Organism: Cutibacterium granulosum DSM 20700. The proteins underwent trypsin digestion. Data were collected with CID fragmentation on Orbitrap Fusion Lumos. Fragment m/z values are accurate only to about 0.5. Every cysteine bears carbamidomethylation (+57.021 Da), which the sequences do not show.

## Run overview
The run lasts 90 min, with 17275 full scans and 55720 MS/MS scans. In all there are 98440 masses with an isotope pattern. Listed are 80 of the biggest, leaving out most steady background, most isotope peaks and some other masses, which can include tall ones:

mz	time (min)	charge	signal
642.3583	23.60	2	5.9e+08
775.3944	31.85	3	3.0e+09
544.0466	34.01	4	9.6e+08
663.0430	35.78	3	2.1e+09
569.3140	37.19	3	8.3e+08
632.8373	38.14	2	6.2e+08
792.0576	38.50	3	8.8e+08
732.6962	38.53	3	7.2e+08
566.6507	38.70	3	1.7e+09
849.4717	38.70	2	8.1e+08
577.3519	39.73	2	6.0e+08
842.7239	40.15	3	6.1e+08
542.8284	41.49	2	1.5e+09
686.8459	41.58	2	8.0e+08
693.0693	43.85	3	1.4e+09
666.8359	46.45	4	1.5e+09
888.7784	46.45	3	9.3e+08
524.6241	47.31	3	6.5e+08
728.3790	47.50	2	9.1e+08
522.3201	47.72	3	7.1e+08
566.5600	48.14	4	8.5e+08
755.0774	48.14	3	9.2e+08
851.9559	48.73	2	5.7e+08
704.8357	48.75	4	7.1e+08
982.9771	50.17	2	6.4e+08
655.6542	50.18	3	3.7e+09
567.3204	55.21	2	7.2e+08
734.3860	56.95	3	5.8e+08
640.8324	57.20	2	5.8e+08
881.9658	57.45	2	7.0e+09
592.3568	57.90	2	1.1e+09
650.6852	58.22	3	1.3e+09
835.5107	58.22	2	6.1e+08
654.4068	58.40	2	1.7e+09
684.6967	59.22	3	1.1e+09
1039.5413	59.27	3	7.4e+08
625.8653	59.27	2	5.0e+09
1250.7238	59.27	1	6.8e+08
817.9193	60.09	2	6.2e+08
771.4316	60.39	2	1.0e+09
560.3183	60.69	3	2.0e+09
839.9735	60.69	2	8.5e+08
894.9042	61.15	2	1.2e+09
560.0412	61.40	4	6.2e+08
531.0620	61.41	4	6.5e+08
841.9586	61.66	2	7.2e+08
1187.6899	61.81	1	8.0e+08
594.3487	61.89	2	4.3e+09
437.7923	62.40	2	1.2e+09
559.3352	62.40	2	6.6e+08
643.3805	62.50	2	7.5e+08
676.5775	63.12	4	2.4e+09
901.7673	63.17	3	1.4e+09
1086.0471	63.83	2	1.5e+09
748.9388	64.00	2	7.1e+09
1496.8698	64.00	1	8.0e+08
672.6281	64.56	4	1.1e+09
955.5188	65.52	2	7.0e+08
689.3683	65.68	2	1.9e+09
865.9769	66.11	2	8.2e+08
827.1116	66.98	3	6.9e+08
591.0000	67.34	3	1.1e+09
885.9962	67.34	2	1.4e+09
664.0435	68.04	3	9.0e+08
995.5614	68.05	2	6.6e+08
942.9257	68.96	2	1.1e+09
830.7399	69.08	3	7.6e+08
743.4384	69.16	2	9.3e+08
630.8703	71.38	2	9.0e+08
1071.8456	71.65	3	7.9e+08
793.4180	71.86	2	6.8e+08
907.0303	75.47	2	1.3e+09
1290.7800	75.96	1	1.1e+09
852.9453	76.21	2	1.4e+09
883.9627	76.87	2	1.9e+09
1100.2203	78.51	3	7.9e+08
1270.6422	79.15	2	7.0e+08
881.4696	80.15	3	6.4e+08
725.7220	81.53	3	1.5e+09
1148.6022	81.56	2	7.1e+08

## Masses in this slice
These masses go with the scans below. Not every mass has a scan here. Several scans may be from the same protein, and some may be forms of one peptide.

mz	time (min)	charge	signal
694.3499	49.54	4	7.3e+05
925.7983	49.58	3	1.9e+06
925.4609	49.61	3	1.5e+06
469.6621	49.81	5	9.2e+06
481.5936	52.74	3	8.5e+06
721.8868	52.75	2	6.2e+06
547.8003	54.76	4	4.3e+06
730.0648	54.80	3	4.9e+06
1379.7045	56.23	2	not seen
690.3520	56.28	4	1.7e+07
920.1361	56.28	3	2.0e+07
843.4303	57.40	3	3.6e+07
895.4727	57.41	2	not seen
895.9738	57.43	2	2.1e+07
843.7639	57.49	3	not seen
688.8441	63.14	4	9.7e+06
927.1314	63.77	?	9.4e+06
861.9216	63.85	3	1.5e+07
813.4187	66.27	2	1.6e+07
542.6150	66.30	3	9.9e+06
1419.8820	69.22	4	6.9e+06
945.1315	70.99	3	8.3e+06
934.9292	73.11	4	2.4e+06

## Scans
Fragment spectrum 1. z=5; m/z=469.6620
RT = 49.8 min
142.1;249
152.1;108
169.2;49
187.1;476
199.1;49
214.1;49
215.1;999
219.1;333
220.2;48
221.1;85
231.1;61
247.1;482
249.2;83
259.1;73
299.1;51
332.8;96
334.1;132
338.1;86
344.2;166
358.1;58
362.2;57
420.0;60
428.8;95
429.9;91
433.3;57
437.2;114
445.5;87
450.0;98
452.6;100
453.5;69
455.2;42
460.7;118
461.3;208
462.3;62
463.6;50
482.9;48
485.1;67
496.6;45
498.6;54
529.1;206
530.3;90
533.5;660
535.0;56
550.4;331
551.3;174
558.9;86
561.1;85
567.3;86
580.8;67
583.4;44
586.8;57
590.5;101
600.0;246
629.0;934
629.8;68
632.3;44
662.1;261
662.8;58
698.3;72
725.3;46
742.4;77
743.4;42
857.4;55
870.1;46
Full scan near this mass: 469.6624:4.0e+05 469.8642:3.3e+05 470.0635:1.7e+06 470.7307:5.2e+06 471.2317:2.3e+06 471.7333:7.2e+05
Assignment: LTFVSPDTTHLHHLIESIKR
Probability correct: 99%
Protein: GTP pyrophosphokinase (H641_01673, U1FEK0)
Annotation: y2^2 152.1, a2 187.1, b2 215.1, a3 334.1, b3-H2O 344.2, b3 362.2, b4 461.3, b4 13C 462.3, y13^3 529.1, b10^2 550.4, y15^3 600.0, y16^3 629.0, y5 632.3

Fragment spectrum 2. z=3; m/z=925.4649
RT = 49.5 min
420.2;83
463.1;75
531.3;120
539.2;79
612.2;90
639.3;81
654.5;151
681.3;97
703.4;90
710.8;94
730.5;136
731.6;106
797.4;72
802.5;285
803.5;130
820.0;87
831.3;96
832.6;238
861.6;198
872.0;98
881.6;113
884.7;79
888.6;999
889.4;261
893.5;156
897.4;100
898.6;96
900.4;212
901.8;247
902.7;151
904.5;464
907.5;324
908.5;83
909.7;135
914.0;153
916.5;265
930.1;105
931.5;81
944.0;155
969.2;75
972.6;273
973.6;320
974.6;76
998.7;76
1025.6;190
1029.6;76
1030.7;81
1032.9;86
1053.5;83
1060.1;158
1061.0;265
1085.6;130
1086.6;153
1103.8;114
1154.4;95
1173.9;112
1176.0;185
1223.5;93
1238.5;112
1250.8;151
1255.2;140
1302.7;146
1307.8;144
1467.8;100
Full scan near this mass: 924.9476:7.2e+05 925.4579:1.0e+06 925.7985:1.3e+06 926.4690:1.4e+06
Assignment: YNM[Oxidation]YQSLHTTVLGPGAHPVEFQIR
Probability correct: 99%
Protein: GTP pyrophosphokinase (H641_01673, U1FEK0)
Annotation: y12^2 654.5, y16^2 861.6, y7 888.6, y7 13C 889.4, b7 916.5, y17^2 930.1, b17^2 944.0, y8 or a8 1025.6, b8 1053.5, y21^2 1176.0, y11 1250.8, y12 1307.8, b12 1467.8

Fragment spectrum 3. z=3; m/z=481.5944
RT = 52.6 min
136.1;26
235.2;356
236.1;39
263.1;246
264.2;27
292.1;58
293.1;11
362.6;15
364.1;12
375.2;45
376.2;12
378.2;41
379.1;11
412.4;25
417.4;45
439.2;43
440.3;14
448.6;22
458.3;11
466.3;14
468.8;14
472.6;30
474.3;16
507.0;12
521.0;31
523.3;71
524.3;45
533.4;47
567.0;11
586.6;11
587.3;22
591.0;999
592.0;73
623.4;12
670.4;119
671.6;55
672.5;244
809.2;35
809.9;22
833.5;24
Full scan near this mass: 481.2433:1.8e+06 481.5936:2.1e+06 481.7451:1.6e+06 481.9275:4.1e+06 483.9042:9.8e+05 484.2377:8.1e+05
Assignment: VYDEIVHLVAER
Probability correct: 99%
Protein: GTP pyrophosphokinase (H641_01673, U1FEK0)
Annotation: Imm-Y 136.1, a2 235.2, b2 263.1, y3 375.2, y3 13C 376.2, b3 378.2, b3 13C 379.1, y7^2 412.4, y9^2 533.4, y5 587.3, y10^2 591.0, y11^2 672.5

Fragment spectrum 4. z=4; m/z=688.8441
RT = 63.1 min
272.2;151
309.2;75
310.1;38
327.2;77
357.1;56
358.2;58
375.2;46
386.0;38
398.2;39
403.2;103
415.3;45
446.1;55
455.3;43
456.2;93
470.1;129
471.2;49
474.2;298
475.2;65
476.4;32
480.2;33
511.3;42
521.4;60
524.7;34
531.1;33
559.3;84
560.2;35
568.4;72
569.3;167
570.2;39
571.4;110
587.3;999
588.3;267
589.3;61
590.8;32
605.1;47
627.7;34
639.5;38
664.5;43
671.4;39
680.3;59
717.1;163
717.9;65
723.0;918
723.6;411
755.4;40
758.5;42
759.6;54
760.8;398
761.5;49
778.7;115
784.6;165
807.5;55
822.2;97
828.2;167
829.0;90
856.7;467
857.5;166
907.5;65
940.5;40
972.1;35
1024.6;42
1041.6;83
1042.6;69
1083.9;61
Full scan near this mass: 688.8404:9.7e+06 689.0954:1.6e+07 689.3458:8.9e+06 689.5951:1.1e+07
Assignment: GDVMALPQGATPVDFAYAVHTEIGHR
Probability correct: 90%
Protein: GTP pyrophosphokinase (H641_01673, U1FEK0)
Annotation: b3 272.2, b4 403.2, b5-H2O 456.2, b5 474.2, b5 13C 475.2, a6 559.3, b6-H2O 569.3, b6-H2O 13C 570.2, y15^3 571.4, b6 587.3, b6 13C 588.3, y20^3 723.0, y13^2 758.5, y21^3 760.8, y23^3 828.2, y15^2 856.7, b10 940.5, b11-NH3 1024.6, b11 1041.6, b11 13C 1042.6

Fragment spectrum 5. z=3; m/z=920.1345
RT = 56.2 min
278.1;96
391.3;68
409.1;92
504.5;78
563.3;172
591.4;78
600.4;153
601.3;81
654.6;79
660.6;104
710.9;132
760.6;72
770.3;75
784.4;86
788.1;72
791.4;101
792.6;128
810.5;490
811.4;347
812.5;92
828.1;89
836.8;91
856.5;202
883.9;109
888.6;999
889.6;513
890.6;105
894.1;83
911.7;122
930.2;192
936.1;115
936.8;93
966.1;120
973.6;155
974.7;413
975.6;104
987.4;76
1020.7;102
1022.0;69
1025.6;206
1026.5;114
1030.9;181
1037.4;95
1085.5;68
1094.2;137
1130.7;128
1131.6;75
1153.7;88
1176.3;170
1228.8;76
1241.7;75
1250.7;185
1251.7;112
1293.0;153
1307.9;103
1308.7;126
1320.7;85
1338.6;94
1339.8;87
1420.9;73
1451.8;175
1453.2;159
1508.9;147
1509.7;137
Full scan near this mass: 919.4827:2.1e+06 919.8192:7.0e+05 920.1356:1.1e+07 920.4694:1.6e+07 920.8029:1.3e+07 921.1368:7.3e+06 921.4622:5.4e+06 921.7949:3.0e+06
Relative to scan 2, this peptide measures about 15.99 Da lighter. The peaks in common include scan 2's y7, y11, y12, y12^2 and y17^2. Shifted by that mass, divided by the ion's charge: scan 2's b8 to 1037.4, b12 to 1451.8, b17^2 to 936.1.
Assignment: YNMYQSLHTTVLGPGAHPVEFQIR
Probability correct: 99%
Protein: GTP pyrophosphokinase (H641_01673, U1FEK0)
Annotation: b2 278.1, b3-H2O 391.3, b3 409.1, y4 563.3, y12^2 654.6, y13^2 710.9, y14^2 760.6, b6-NH3 770.3, y21^3 784.4, y15^2 810.5, y22^3 828.1, y7 888.6, y7 13C 889.6, y17^2 930.2, b17^2 936.1, y8 1025.6, y8 13C 1026.5, b8 1037.4, y20^2 1094.2, y10 1153.7, y11 1250.7, y11 13C 1251.7, b23^2 1293.0, y12 1307.9, b11-H2O 1320.7, b11 1338.6, y13 1420.9, b12 1451.8, b13 1508.9, b13 13C 1509.7

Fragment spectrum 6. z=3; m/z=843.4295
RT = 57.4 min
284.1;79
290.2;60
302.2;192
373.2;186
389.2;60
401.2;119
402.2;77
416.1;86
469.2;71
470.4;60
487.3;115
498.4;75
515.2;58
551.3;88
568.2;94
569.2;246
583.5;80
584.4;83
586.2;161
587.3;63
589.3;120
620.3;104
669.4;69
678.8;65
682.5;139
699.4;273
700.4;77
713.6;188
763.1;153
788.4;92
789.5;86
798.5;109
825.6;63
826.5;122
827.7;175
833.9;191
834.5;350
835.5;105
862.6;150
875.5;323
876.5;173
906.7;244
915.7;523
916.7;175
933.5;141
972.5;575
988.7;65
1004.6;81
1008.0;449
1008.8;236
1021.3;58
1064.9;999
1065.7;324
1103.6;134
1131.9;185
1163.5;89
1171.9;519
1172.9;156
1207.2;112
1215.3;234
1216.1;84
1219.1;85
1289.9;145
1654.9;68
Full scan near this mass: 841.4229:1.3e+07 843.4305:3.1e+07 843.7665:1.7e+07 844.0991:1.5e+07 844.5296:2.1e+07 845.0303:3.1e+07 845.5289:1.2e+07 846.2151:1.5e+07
Assignment: VSDVNALYAAVGEHNISAQTVVDR
Probability correct: 99%
Protein: GTP pyrophosphokinase (H641_01673, U1FEK0)
Annotation: b3-H2O 284.1, y2 290.2, b3 302.2, y3 389.2, b4 401.2, a5 487.3, b5-NH3 498.4, b5 515.2, b6 586.2, b6 13C 587.3, y5 589.3, y11^2 620.3, b7-NH3 682.5, b7 699.4, y13^2 713.6, y14^2 763.1, y7 788.4, y15^2 798.5, b16^2 827.7, y16^2 833.9, y8 875.5, y8 13C 876.5, b18^2 or y17-H2O^2 906.7, y17^2 915.7, b9 933.5, y18^2 972.5, y9 988.7, b10 1004.6, y19^2 1008.0, b20^2 1021.3, y20^2 1064.9, b11 1103.6, y22^2 1171.9, y23^2 1215.3

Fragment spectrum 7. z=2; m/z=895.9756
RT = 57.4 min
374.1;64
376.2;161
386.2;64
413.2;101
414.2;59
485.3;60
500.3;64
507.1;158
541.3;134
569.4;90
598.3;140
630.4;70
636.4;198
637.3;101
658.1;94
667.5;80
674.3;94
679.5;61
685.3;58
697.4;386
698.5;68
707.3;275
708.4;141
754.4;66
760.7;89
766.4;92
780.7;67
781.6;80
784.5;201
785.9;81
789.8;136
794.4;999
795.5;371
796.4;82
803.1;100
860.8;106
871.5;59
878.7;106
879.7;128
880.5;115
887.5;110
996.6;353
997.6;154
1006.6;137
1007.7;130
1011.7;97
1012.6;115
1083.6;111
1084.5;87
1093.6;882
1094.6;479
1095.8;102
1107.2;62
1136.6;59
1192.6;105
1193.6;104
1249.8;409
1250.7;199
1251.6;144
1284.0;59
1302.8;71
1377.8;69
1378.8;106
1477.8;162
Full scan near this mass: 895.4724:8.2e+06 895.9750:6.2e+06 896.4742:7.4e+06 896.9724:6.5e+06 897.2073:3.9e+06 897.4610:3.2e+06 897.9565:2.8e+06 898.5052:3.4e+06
Assignment: VIAEQGVSLVSAEMSAAK at M+1
Probability correct: 99%
Protein: GTP pyrophosphokinase (H641_01673, U1FEK0)
Annotation: y4 376.2, b4 413.2, b5 541.3, b6 598.3, y6 636.4, y6 13C 637.3, b7-H2O 679.5, b7 697.4, b7 13C 698.5, y7 707.3, y7 13C 708.4, b8-H2O 766.4, b8 784.5, y8 794.4, y8 13C 795.5, b10 996.6, b10 13C 997.6, y10 1006.6, b11 1083.6, b11 13C 1084.5, y11 1093.6, y11 13C 1094.6, b12-H2O 1136.6, y12 1192.6, y13 1249.8, y13 13C 1250.7, y14 1377.8

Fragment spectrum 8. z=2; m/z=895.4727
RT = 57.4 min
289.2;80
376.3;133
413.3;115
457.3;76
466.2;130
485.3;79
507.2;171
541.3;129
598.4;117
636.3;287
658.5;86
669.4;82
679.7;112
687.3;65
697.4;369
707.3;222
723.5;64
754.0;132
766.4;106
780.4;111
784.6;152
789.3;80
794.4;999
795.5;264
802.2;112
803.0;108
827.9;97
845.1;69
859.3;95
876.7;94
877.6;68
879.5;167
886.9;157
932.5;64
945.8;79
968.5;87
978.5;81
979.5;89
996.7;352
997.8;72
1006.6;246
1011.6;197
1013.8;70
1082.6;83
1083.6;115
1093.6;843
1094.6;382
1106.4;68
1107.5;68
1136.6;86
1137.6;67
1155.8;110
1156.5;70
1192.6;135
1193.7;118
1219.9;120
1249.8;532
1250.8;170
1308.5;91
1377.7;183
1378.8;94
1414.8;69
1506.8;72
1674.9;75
Assignment: VIAEQGVSLVSAEMSAAK
Probability correct: 99%
Protein: GTP pyrophosphokinase (H641_01673, U1FEK0)
Annotation: y3 289.2, y4 376.3, b4 413.3, y5 507.2, b5 541.3, b6 598.4, y6 636.3, a7 669.4, b7 697.4, y7 707.3, y15^2 754.0, b8-H2O 766.4, y16-H2O^2 780.4, b8 784.6, y16^2 789.3, y8 794.4, y8 13C 795.5, b9-H2O 879.5, b10-NH3 979.5, b10 996.7, b10 13C 997.8, y10 1006.6, b11 1083.6, y11 1093.6, y11 13C 1094.6, y12 1192.6, y12 13C 1193.7, y13 1249.8, y13 13C 1250.8, y14 1377.7, y14 13C 1378.8, b14 1414.8, y15 1506.8

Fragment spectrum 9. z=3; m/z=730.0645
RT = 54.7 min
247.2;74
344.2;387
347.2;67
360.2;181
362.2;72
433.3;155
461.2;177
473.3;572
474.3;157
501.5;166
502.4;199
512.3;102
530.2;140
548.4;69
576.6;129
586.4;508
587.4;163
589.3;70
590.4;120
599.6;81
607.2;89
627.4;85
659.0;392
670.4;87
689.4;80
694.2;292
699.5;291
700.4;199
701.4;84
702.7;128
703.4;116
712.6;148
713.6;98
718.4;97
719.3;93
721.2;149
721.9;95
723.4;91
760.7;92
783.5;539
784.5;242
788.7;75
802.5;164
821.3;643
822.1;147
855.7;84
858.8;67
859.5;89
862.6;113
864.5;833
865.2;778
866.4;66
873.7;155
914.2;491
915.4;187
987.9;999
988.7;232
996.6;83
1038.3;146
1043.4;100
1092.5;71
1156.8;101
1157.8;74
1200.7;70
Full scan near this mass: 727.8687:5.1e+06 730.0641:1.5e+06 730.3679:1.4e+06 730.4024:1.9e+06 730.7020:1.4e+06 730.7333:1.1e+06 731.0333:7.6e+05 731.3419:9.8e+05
Assignment: LTFVSPDTTHLHHLIESIK
Probability correct: 98%
Protein: GTP pyrophosphokinase (H641_01673, U1FEK0)
Annotation: b3-H2O 344.2, y3 347.2, b3 362.2, a4 433.3, b4 461.2, b5-H2O 530.2, b5 548.4, y5 589.3, b11^2 607.2, b6-H2O 627.4, y17^3 659.0, y14^2 821.3, y15^2 864.5, y16^2 914.2, y17^2 987.9, y18^2 1038.3

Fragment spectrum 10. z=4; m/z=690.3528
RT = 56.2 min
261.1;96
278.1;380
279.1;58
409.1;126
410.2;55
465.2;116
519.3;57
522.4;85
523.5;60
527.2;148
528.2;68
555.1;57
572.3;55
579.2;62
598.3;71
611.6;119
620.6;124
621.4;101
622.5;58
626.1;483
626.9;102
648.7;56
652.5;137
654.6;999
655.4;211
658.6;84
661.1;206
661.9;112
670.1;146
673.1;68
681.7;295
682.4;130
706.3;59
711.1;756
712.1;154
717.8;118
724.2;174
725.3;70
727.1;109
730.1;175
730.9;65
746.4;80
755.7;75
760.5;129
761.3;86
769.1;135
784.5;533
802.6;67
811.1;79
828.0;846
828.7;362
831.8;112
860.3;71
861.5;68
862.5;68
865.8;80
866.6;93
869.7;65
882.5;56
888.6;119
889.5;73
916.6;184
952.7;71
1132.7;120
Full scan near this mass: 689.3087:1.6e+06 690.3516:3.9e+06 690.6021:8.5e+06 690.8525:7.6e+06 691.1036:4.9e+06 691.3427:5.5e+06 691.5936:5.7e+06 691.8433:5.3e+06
Same neutral mass as scan 5, in a different charge state and at about the same time. Shared peaks include scan 5's b2, b3, y7, y12^2, y13^2, y14^2, y21^3 and y22^3.
Assignment: YNMYQSLHTTVLGPGAHPVEFQIR
Probability correct: 99%
Protein: GTP pyrophosphokinase (H641_01673, U1FEK0)
Annotation: b2-NH3 261.1, b2 278.1, b3 409.1, b8^2 519.3, b4-NH3 555.1, b4 572.3, y17^3 or b10^2 620.6, y11^2 626.1, y12^2 654.6, b11^2 670.1, b5-H2O 682.4, y13^2 711.1, y20^3 730.1, y14^2 760.5, y21^3 784.5, y15^2 811.1, y22^3 828.0, b15^2 831.8, b7-H2O 882.5, y7 888.6, y7 13C 889.5

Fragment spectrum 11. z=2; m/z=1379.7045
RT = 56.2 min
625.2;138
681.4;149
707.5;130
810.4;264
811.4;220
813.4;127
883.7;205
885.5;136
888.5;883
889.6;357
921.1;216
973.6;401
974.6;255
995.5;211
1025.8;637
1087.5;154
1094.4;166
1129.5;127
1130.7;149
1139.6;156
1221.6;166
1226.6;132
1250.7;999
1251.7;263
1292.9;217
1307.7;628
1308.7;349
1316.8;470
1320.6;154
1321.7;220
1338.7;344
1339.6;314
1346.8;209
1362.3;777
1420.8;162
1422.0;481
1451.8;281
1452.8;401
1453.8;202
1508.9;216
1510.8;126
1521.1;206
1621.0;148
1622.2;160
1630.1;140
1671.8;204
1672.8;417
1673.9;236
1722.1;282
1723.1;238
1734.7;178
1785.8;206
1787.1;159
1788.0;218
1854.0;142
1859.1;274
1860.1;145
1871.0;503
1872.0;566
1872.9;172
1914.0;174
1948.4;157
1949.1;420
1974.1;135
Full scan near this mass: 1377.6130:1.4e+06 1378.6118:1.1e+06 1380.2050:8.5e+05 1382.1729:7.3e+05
The same neutral mass as scan 5, at another charge and at about the same time. Recurring here: that scan's b13, b23^2, y7, y8, y11, y12, y13 and y20^2.
Assignment: YNMYQSLHTTVLGPGAHPVEFQIR
Probability correct: 90%
Protein: GTP pyrophosphokinase (H641_01673, U1FEK0)
Annotation: y7 888.5, y7 13C 889.6, y8 1025.8, y20^2 1094.4, b10-H2O 1221.6, y11 1250.7, y11 13C 1251.7, b23^2 1292.9, y12 1307.7, y12 13C 1308.7, b11-H2O 1320.6, b11-NH3 1321.7, b11 1338.7, b11 13C 1339.6, y13 1420.8, b12 1451.8, b13 1508.9, y15 1621.0, y15 13C 1622.2, y16 1722.1, y16 13C 1723.1, b17-NH3 1854.0, y17 1859.1, y17 13C 1860.1, b17 1871.0, b17 13C 1872.0

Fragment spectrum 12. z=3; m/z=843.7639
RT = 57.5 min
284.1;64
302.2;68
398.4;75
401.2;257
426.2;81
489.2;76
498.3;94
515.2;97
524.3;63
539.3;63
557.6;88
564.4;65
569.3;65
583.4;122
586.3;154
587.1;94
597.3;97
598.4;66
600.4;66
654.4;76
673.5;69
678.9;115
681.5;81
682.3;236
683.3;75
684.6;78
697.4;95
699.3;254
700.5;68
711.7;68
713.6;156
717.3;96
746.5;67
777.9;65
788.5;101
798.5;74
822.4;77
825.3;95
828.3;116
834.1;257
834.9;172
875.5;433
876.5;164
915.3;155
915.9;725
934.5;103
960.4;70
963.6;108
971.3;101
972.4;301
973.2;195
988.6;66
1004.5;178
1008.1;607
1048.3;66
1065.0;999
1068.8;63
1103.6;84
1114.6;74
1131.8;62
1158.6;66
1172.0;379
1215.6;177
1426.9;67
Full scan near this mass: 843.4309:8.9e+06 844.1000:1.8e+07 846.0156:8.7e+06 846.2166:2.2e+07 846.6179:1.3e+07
Relative to scan 6, this peptide measures about 1.00 Da heavier. The peaks in common include scan 6's y8, y9, y17^2, y18^2, y19^2, y20^2, y22^2 and y23^2.
Assignment: VSDVNALYAAVGEHN[Deamidated]ISAQTVVDR
Probability correct: 95%
Protein: GTP pyrophosphokinase (H641_01673, U1FEK0)
Annotation: b3-H2O 284.1, b3 302.2, b4 401.2, b5-NH3 498.3, b5 515.2, b6-NH3 569.3, b6 586.3, b7-NH3 682.3, b7-NH3 13C 683.3, b7 699.3, b7 13C 700.5, y6 717.3, y7 788.5, b16^2 828.3, y8 875.5, y8 13C 876.5, y17^2 915.9, y18-H2O^2 963.6, b19^2 971.3, y18^2 972.4, y9 988.6, b10 1004.5, y19^2 1008.1, y20^2 1065.0, y10 or b11 1103.6, y21^2 1114.6, y22^2 1172.0, y23^2 1215.6

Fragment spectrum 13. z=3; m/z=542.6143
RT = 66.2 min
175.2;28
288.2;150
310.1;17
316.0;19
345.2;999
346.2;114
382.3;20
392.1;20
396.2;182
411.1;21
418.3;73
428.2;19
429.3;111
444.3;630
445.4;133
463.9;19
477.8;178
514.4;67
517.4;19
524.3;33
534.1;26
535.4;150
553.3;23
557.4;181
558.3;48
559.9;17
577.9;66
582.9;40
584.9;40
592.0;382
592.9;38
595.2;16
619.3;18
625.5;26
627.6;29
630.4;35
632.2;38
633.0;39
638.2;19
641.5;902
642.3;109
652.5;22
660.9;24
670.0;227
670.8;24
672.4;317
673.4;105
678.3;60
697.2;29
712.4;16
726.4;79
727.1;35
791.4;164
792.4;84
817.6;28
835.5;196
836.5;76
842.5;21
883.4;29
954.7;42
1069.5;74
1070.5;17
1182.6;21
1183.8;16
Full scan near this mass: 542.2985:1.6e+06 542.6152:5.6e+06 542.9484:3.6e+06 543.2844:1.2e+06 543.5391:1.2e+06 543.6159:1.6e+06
Assignment: GRDFSDIYDLVGLR
Probability correct: 99%
Protein: GTP pyrophosphokinase (H641_01673, U1FEK0)
Annotation: y1 175.2, y2 288.2, y3 345.2, b7^2 396.2, y7^2 418.3, y4 444.3, y4 13C 445.4, b8^2 477.8, b9^2 535.4, y5 557.4, y5 13C 558.3, b10-H2O^2 582.9, b10^2 592.0, b11^2 641.5, b12-H2O^2 660.9, b12^2 670.0, y6 672.4, y6 13C 673.4, b6 678.3, b13^2 726.4, b7 791.4, b7 13C 792.4, y7 835.5, y7 13C 836.5, b9 1069.5, b9 13C 1070.5, b10 1182.6, b10 13C 1183.8

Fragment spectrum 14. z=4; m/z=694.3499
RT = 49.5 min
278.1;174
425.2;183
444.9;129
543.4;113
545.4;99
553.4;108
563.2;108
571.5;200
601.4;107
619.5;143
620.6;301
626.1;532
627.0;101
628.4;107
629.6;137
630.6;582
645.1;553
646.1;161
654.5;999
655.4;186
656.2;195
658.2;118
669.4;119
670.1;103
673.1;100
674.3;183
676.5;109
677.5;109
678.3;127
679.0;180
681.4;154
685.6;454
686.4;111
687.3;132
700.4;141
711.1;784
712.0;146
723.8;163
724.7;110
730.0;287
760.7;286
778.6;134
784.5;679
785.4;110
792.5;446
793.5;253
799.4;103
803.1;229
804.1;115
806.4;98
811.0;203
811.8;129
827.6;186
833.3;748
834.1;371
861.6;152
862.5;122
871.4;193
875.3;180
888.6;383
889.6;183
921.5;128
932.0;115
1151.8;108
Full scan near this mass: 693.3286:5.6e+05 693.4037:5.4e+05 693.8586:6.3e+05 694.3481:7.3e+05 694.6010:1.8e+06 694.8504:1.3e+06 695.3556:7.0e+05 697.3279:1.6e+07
Same neutral mass as scan 2, in a different charge state and at about the same time. Recurring here: that scan's y7, y12^2 and y16^2.
Assignment: YNM[Oxidation]YQSLHTTVLGPGAHPVEFQIR
Probability correct: 99%
Protein: GTP pyrophosphokinase (H641_01673, U1FEK0)
Annotation: b2 278.1, b3 425.2, y7^2 444.9, y4-H2O 545.4, y4 563.2, y17^3 620.6, y11^2 626.1, b10^2 628.4, y12^2 654.5, y19^3 687.3, y13^2 711.1, y20^3 730.0, y14^2 760.7, y21^3 784.5, y15^2 811.0, y22^3 833.3, y16^2 861.6, y7-NH3 or y23^3 871.4, y7 888.6, y7 13C 889.6

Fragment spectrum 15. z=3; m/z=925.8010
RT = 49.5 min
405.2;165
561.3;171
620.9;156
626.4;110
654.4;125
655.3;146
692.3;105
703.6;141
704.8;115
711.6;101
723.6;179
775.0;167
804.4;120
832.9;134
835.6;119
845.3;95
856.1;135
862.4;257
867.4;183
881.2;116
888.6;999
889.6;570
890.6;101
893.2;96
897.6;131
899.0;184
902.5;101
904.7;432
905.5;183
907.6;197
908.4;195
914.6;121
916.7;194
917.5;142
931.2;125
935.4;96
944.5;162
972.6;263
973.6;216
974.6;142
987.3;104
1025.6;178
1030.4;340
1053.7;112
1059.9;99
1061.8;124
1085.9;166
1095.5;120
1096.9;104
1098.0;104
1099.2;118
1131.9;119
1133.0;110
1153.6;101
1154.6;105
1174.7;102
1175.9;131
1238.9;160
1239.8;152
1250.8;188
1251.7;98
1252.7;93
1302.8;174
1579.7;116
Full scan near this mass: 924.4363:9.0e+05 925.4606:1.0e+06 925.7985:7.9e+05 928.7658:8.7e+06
Assignment: YNM[Oxidation]YQSLHTTVLGPGAHPVEFQIR at M+1
Probability correct: 95%
Protein: GTP pyrophosphokinase (H641_01673, U1FEK0)
Annotation: y12^2 654.4, y5 692.3, y7 888.6, y7 13C 889.6, y8 1025.6, y19^2 1030.4, b8 1053.7, y9 1096.9, y10 1153.6, b9 1154.6, y21^2 1175.9, y11 1250.8, y11 13C 1251.7

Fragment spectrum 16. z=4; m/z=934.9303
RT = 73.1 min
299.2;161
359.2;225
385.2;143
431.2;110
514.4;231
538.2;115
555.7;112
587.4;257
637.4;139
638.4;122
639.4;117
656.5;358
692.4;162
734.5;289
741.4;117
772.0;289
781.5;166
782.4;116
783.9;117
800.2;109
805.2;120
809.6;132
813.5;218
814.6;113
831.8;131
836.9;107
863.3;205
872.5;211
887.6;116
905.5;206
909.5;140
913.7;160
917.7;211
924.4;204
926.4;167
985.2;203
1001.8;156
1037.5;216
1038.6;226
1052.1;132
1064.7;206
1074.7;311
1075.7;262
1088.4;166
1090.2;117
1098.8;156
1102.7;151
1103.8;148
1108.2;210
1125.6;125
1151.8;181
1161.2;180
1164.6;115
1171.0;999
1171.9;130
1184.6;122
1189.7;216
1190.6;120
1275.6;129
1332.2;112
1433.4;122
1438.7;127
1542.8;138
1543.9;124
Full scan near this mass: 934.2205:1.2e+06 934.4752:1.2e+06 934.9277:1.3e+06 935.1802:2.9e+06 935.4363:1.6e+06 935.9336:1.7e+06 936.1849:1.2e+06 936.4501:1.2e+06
Assignment: VQADGSDLSWVHNLNQWSHEEDDPNEFLDALR
Probability correct: 90%
Protein: GTP pyrophosphokinase (H641_01673, U1FEK0)
Annotation: b3 299.2, y3 359.2, y5 587.4, y6 734.5, y9 1074.7, y9 13C 1075.7, y18^2 1108.2, y19^2 1164.6, y30^3 1171.0, y10 1189.7, y10 13C 1190.6, b23^2 1332.2

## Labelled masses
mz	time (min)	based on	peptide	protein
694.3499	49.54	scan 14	YNM[Oxidation]YQSLHTTVLGPGAHPVEFQIR	GTP pyrophosphokinase (U1FEK0)
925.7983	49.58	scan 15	YNM[Oxidation]YQSLHTTVLGPGAHPVEFQIR at M+1	GTP pyrophosphokinase (U1FEK0)
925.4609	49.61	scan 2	YNM[Oxidation]YQSLHTTVLGPGAHPVEFQIR	GTP pyrophosphokinase (U1FEK0)
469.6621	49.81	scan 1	LTFVSPDTTHLHHLIESIKR	GTP pyrophosphokinase (U1FEK0)
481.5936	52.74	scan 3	VYDEIVHLVAER	GTP pyrophosphokinase (U1FEK0)
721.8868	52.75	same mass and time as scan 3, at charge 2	VYDEIVHLVAER	GTP pyrophosphokinase (U1FEK0)
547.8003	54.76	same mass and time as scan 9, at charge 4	LTFVSPDTTHLHHLIESIK	GTP pyrophosphokinase (U1FEK0)
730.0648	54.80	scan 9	LTFVSPDTTHLHHLIESIK	GTP pyrophosphokinase (U1FEK0)
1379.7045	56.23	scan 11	YNMYQSLHTTVLGPGAHPVEFQIR	GTP pyrophosphokinase (U1FEK0)
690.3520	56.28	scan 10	YNMYQSLHTTVLGPGAHPVEFQIR	GTP pyrophosphokinase (U1FEK0)
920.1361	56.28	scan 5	YNMYQSLHTTVLGPGAHPVEFQIR	GTP pyrophosphokinase (U1FEK0)
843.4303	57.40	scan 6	VSDVNALYAAVGEHNISAQTVVDR	GTP pyrophosphokinase (U1FEK0)
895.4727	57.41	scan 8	VIAEQGVSLVSAEMSAAK	GTP pyrophosphokinase (U1FEK0)
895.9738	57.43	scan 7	VIAEQGVSLVSAEMSAAK at M+1	GTP pyrophosphokinase (U1FEK0)
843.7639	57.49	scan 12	VSDVNALYAAVGEHN[Deamidated]ISAQTVVDR	GTP pyrophosphokinase (U1FEK0)
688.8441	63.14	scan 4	GDVMALPQGATPVDFAYAVHTEIGHR	GTP pyrophosphokinase (U1FEK0)
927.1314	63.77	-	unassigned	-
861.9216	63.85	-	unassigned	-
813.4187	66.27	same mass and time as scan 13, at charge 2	GRDFSDIYDLVGLR	GTP pyrophosphokinase (U1FEK0)
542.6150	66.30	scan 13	GRDFSDIYDLVGLR	GTP pyrophosphokinase (U1FEK0)
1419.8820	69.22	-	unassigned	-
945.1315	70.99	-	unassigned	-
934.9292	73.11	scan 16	VQADGSDLSWVHNLNQWSHEEDDPNEFLDALR	GTP pyrophosphokinase (U1FEK0)

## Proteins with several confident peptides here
- Scans 1, 2, 3, 4, 5, 6, 7, 8, 9, 10, 11, 12, 13, 14, 15 and 16: 9 peptides of GTP pyrophosphokinase (H641_01673, U1FEK0). These scans cover residues 240-251, 297-310, 346-369, 398-429, 444-469, 570-593, 715-732 and 740-759 of its 771 residues.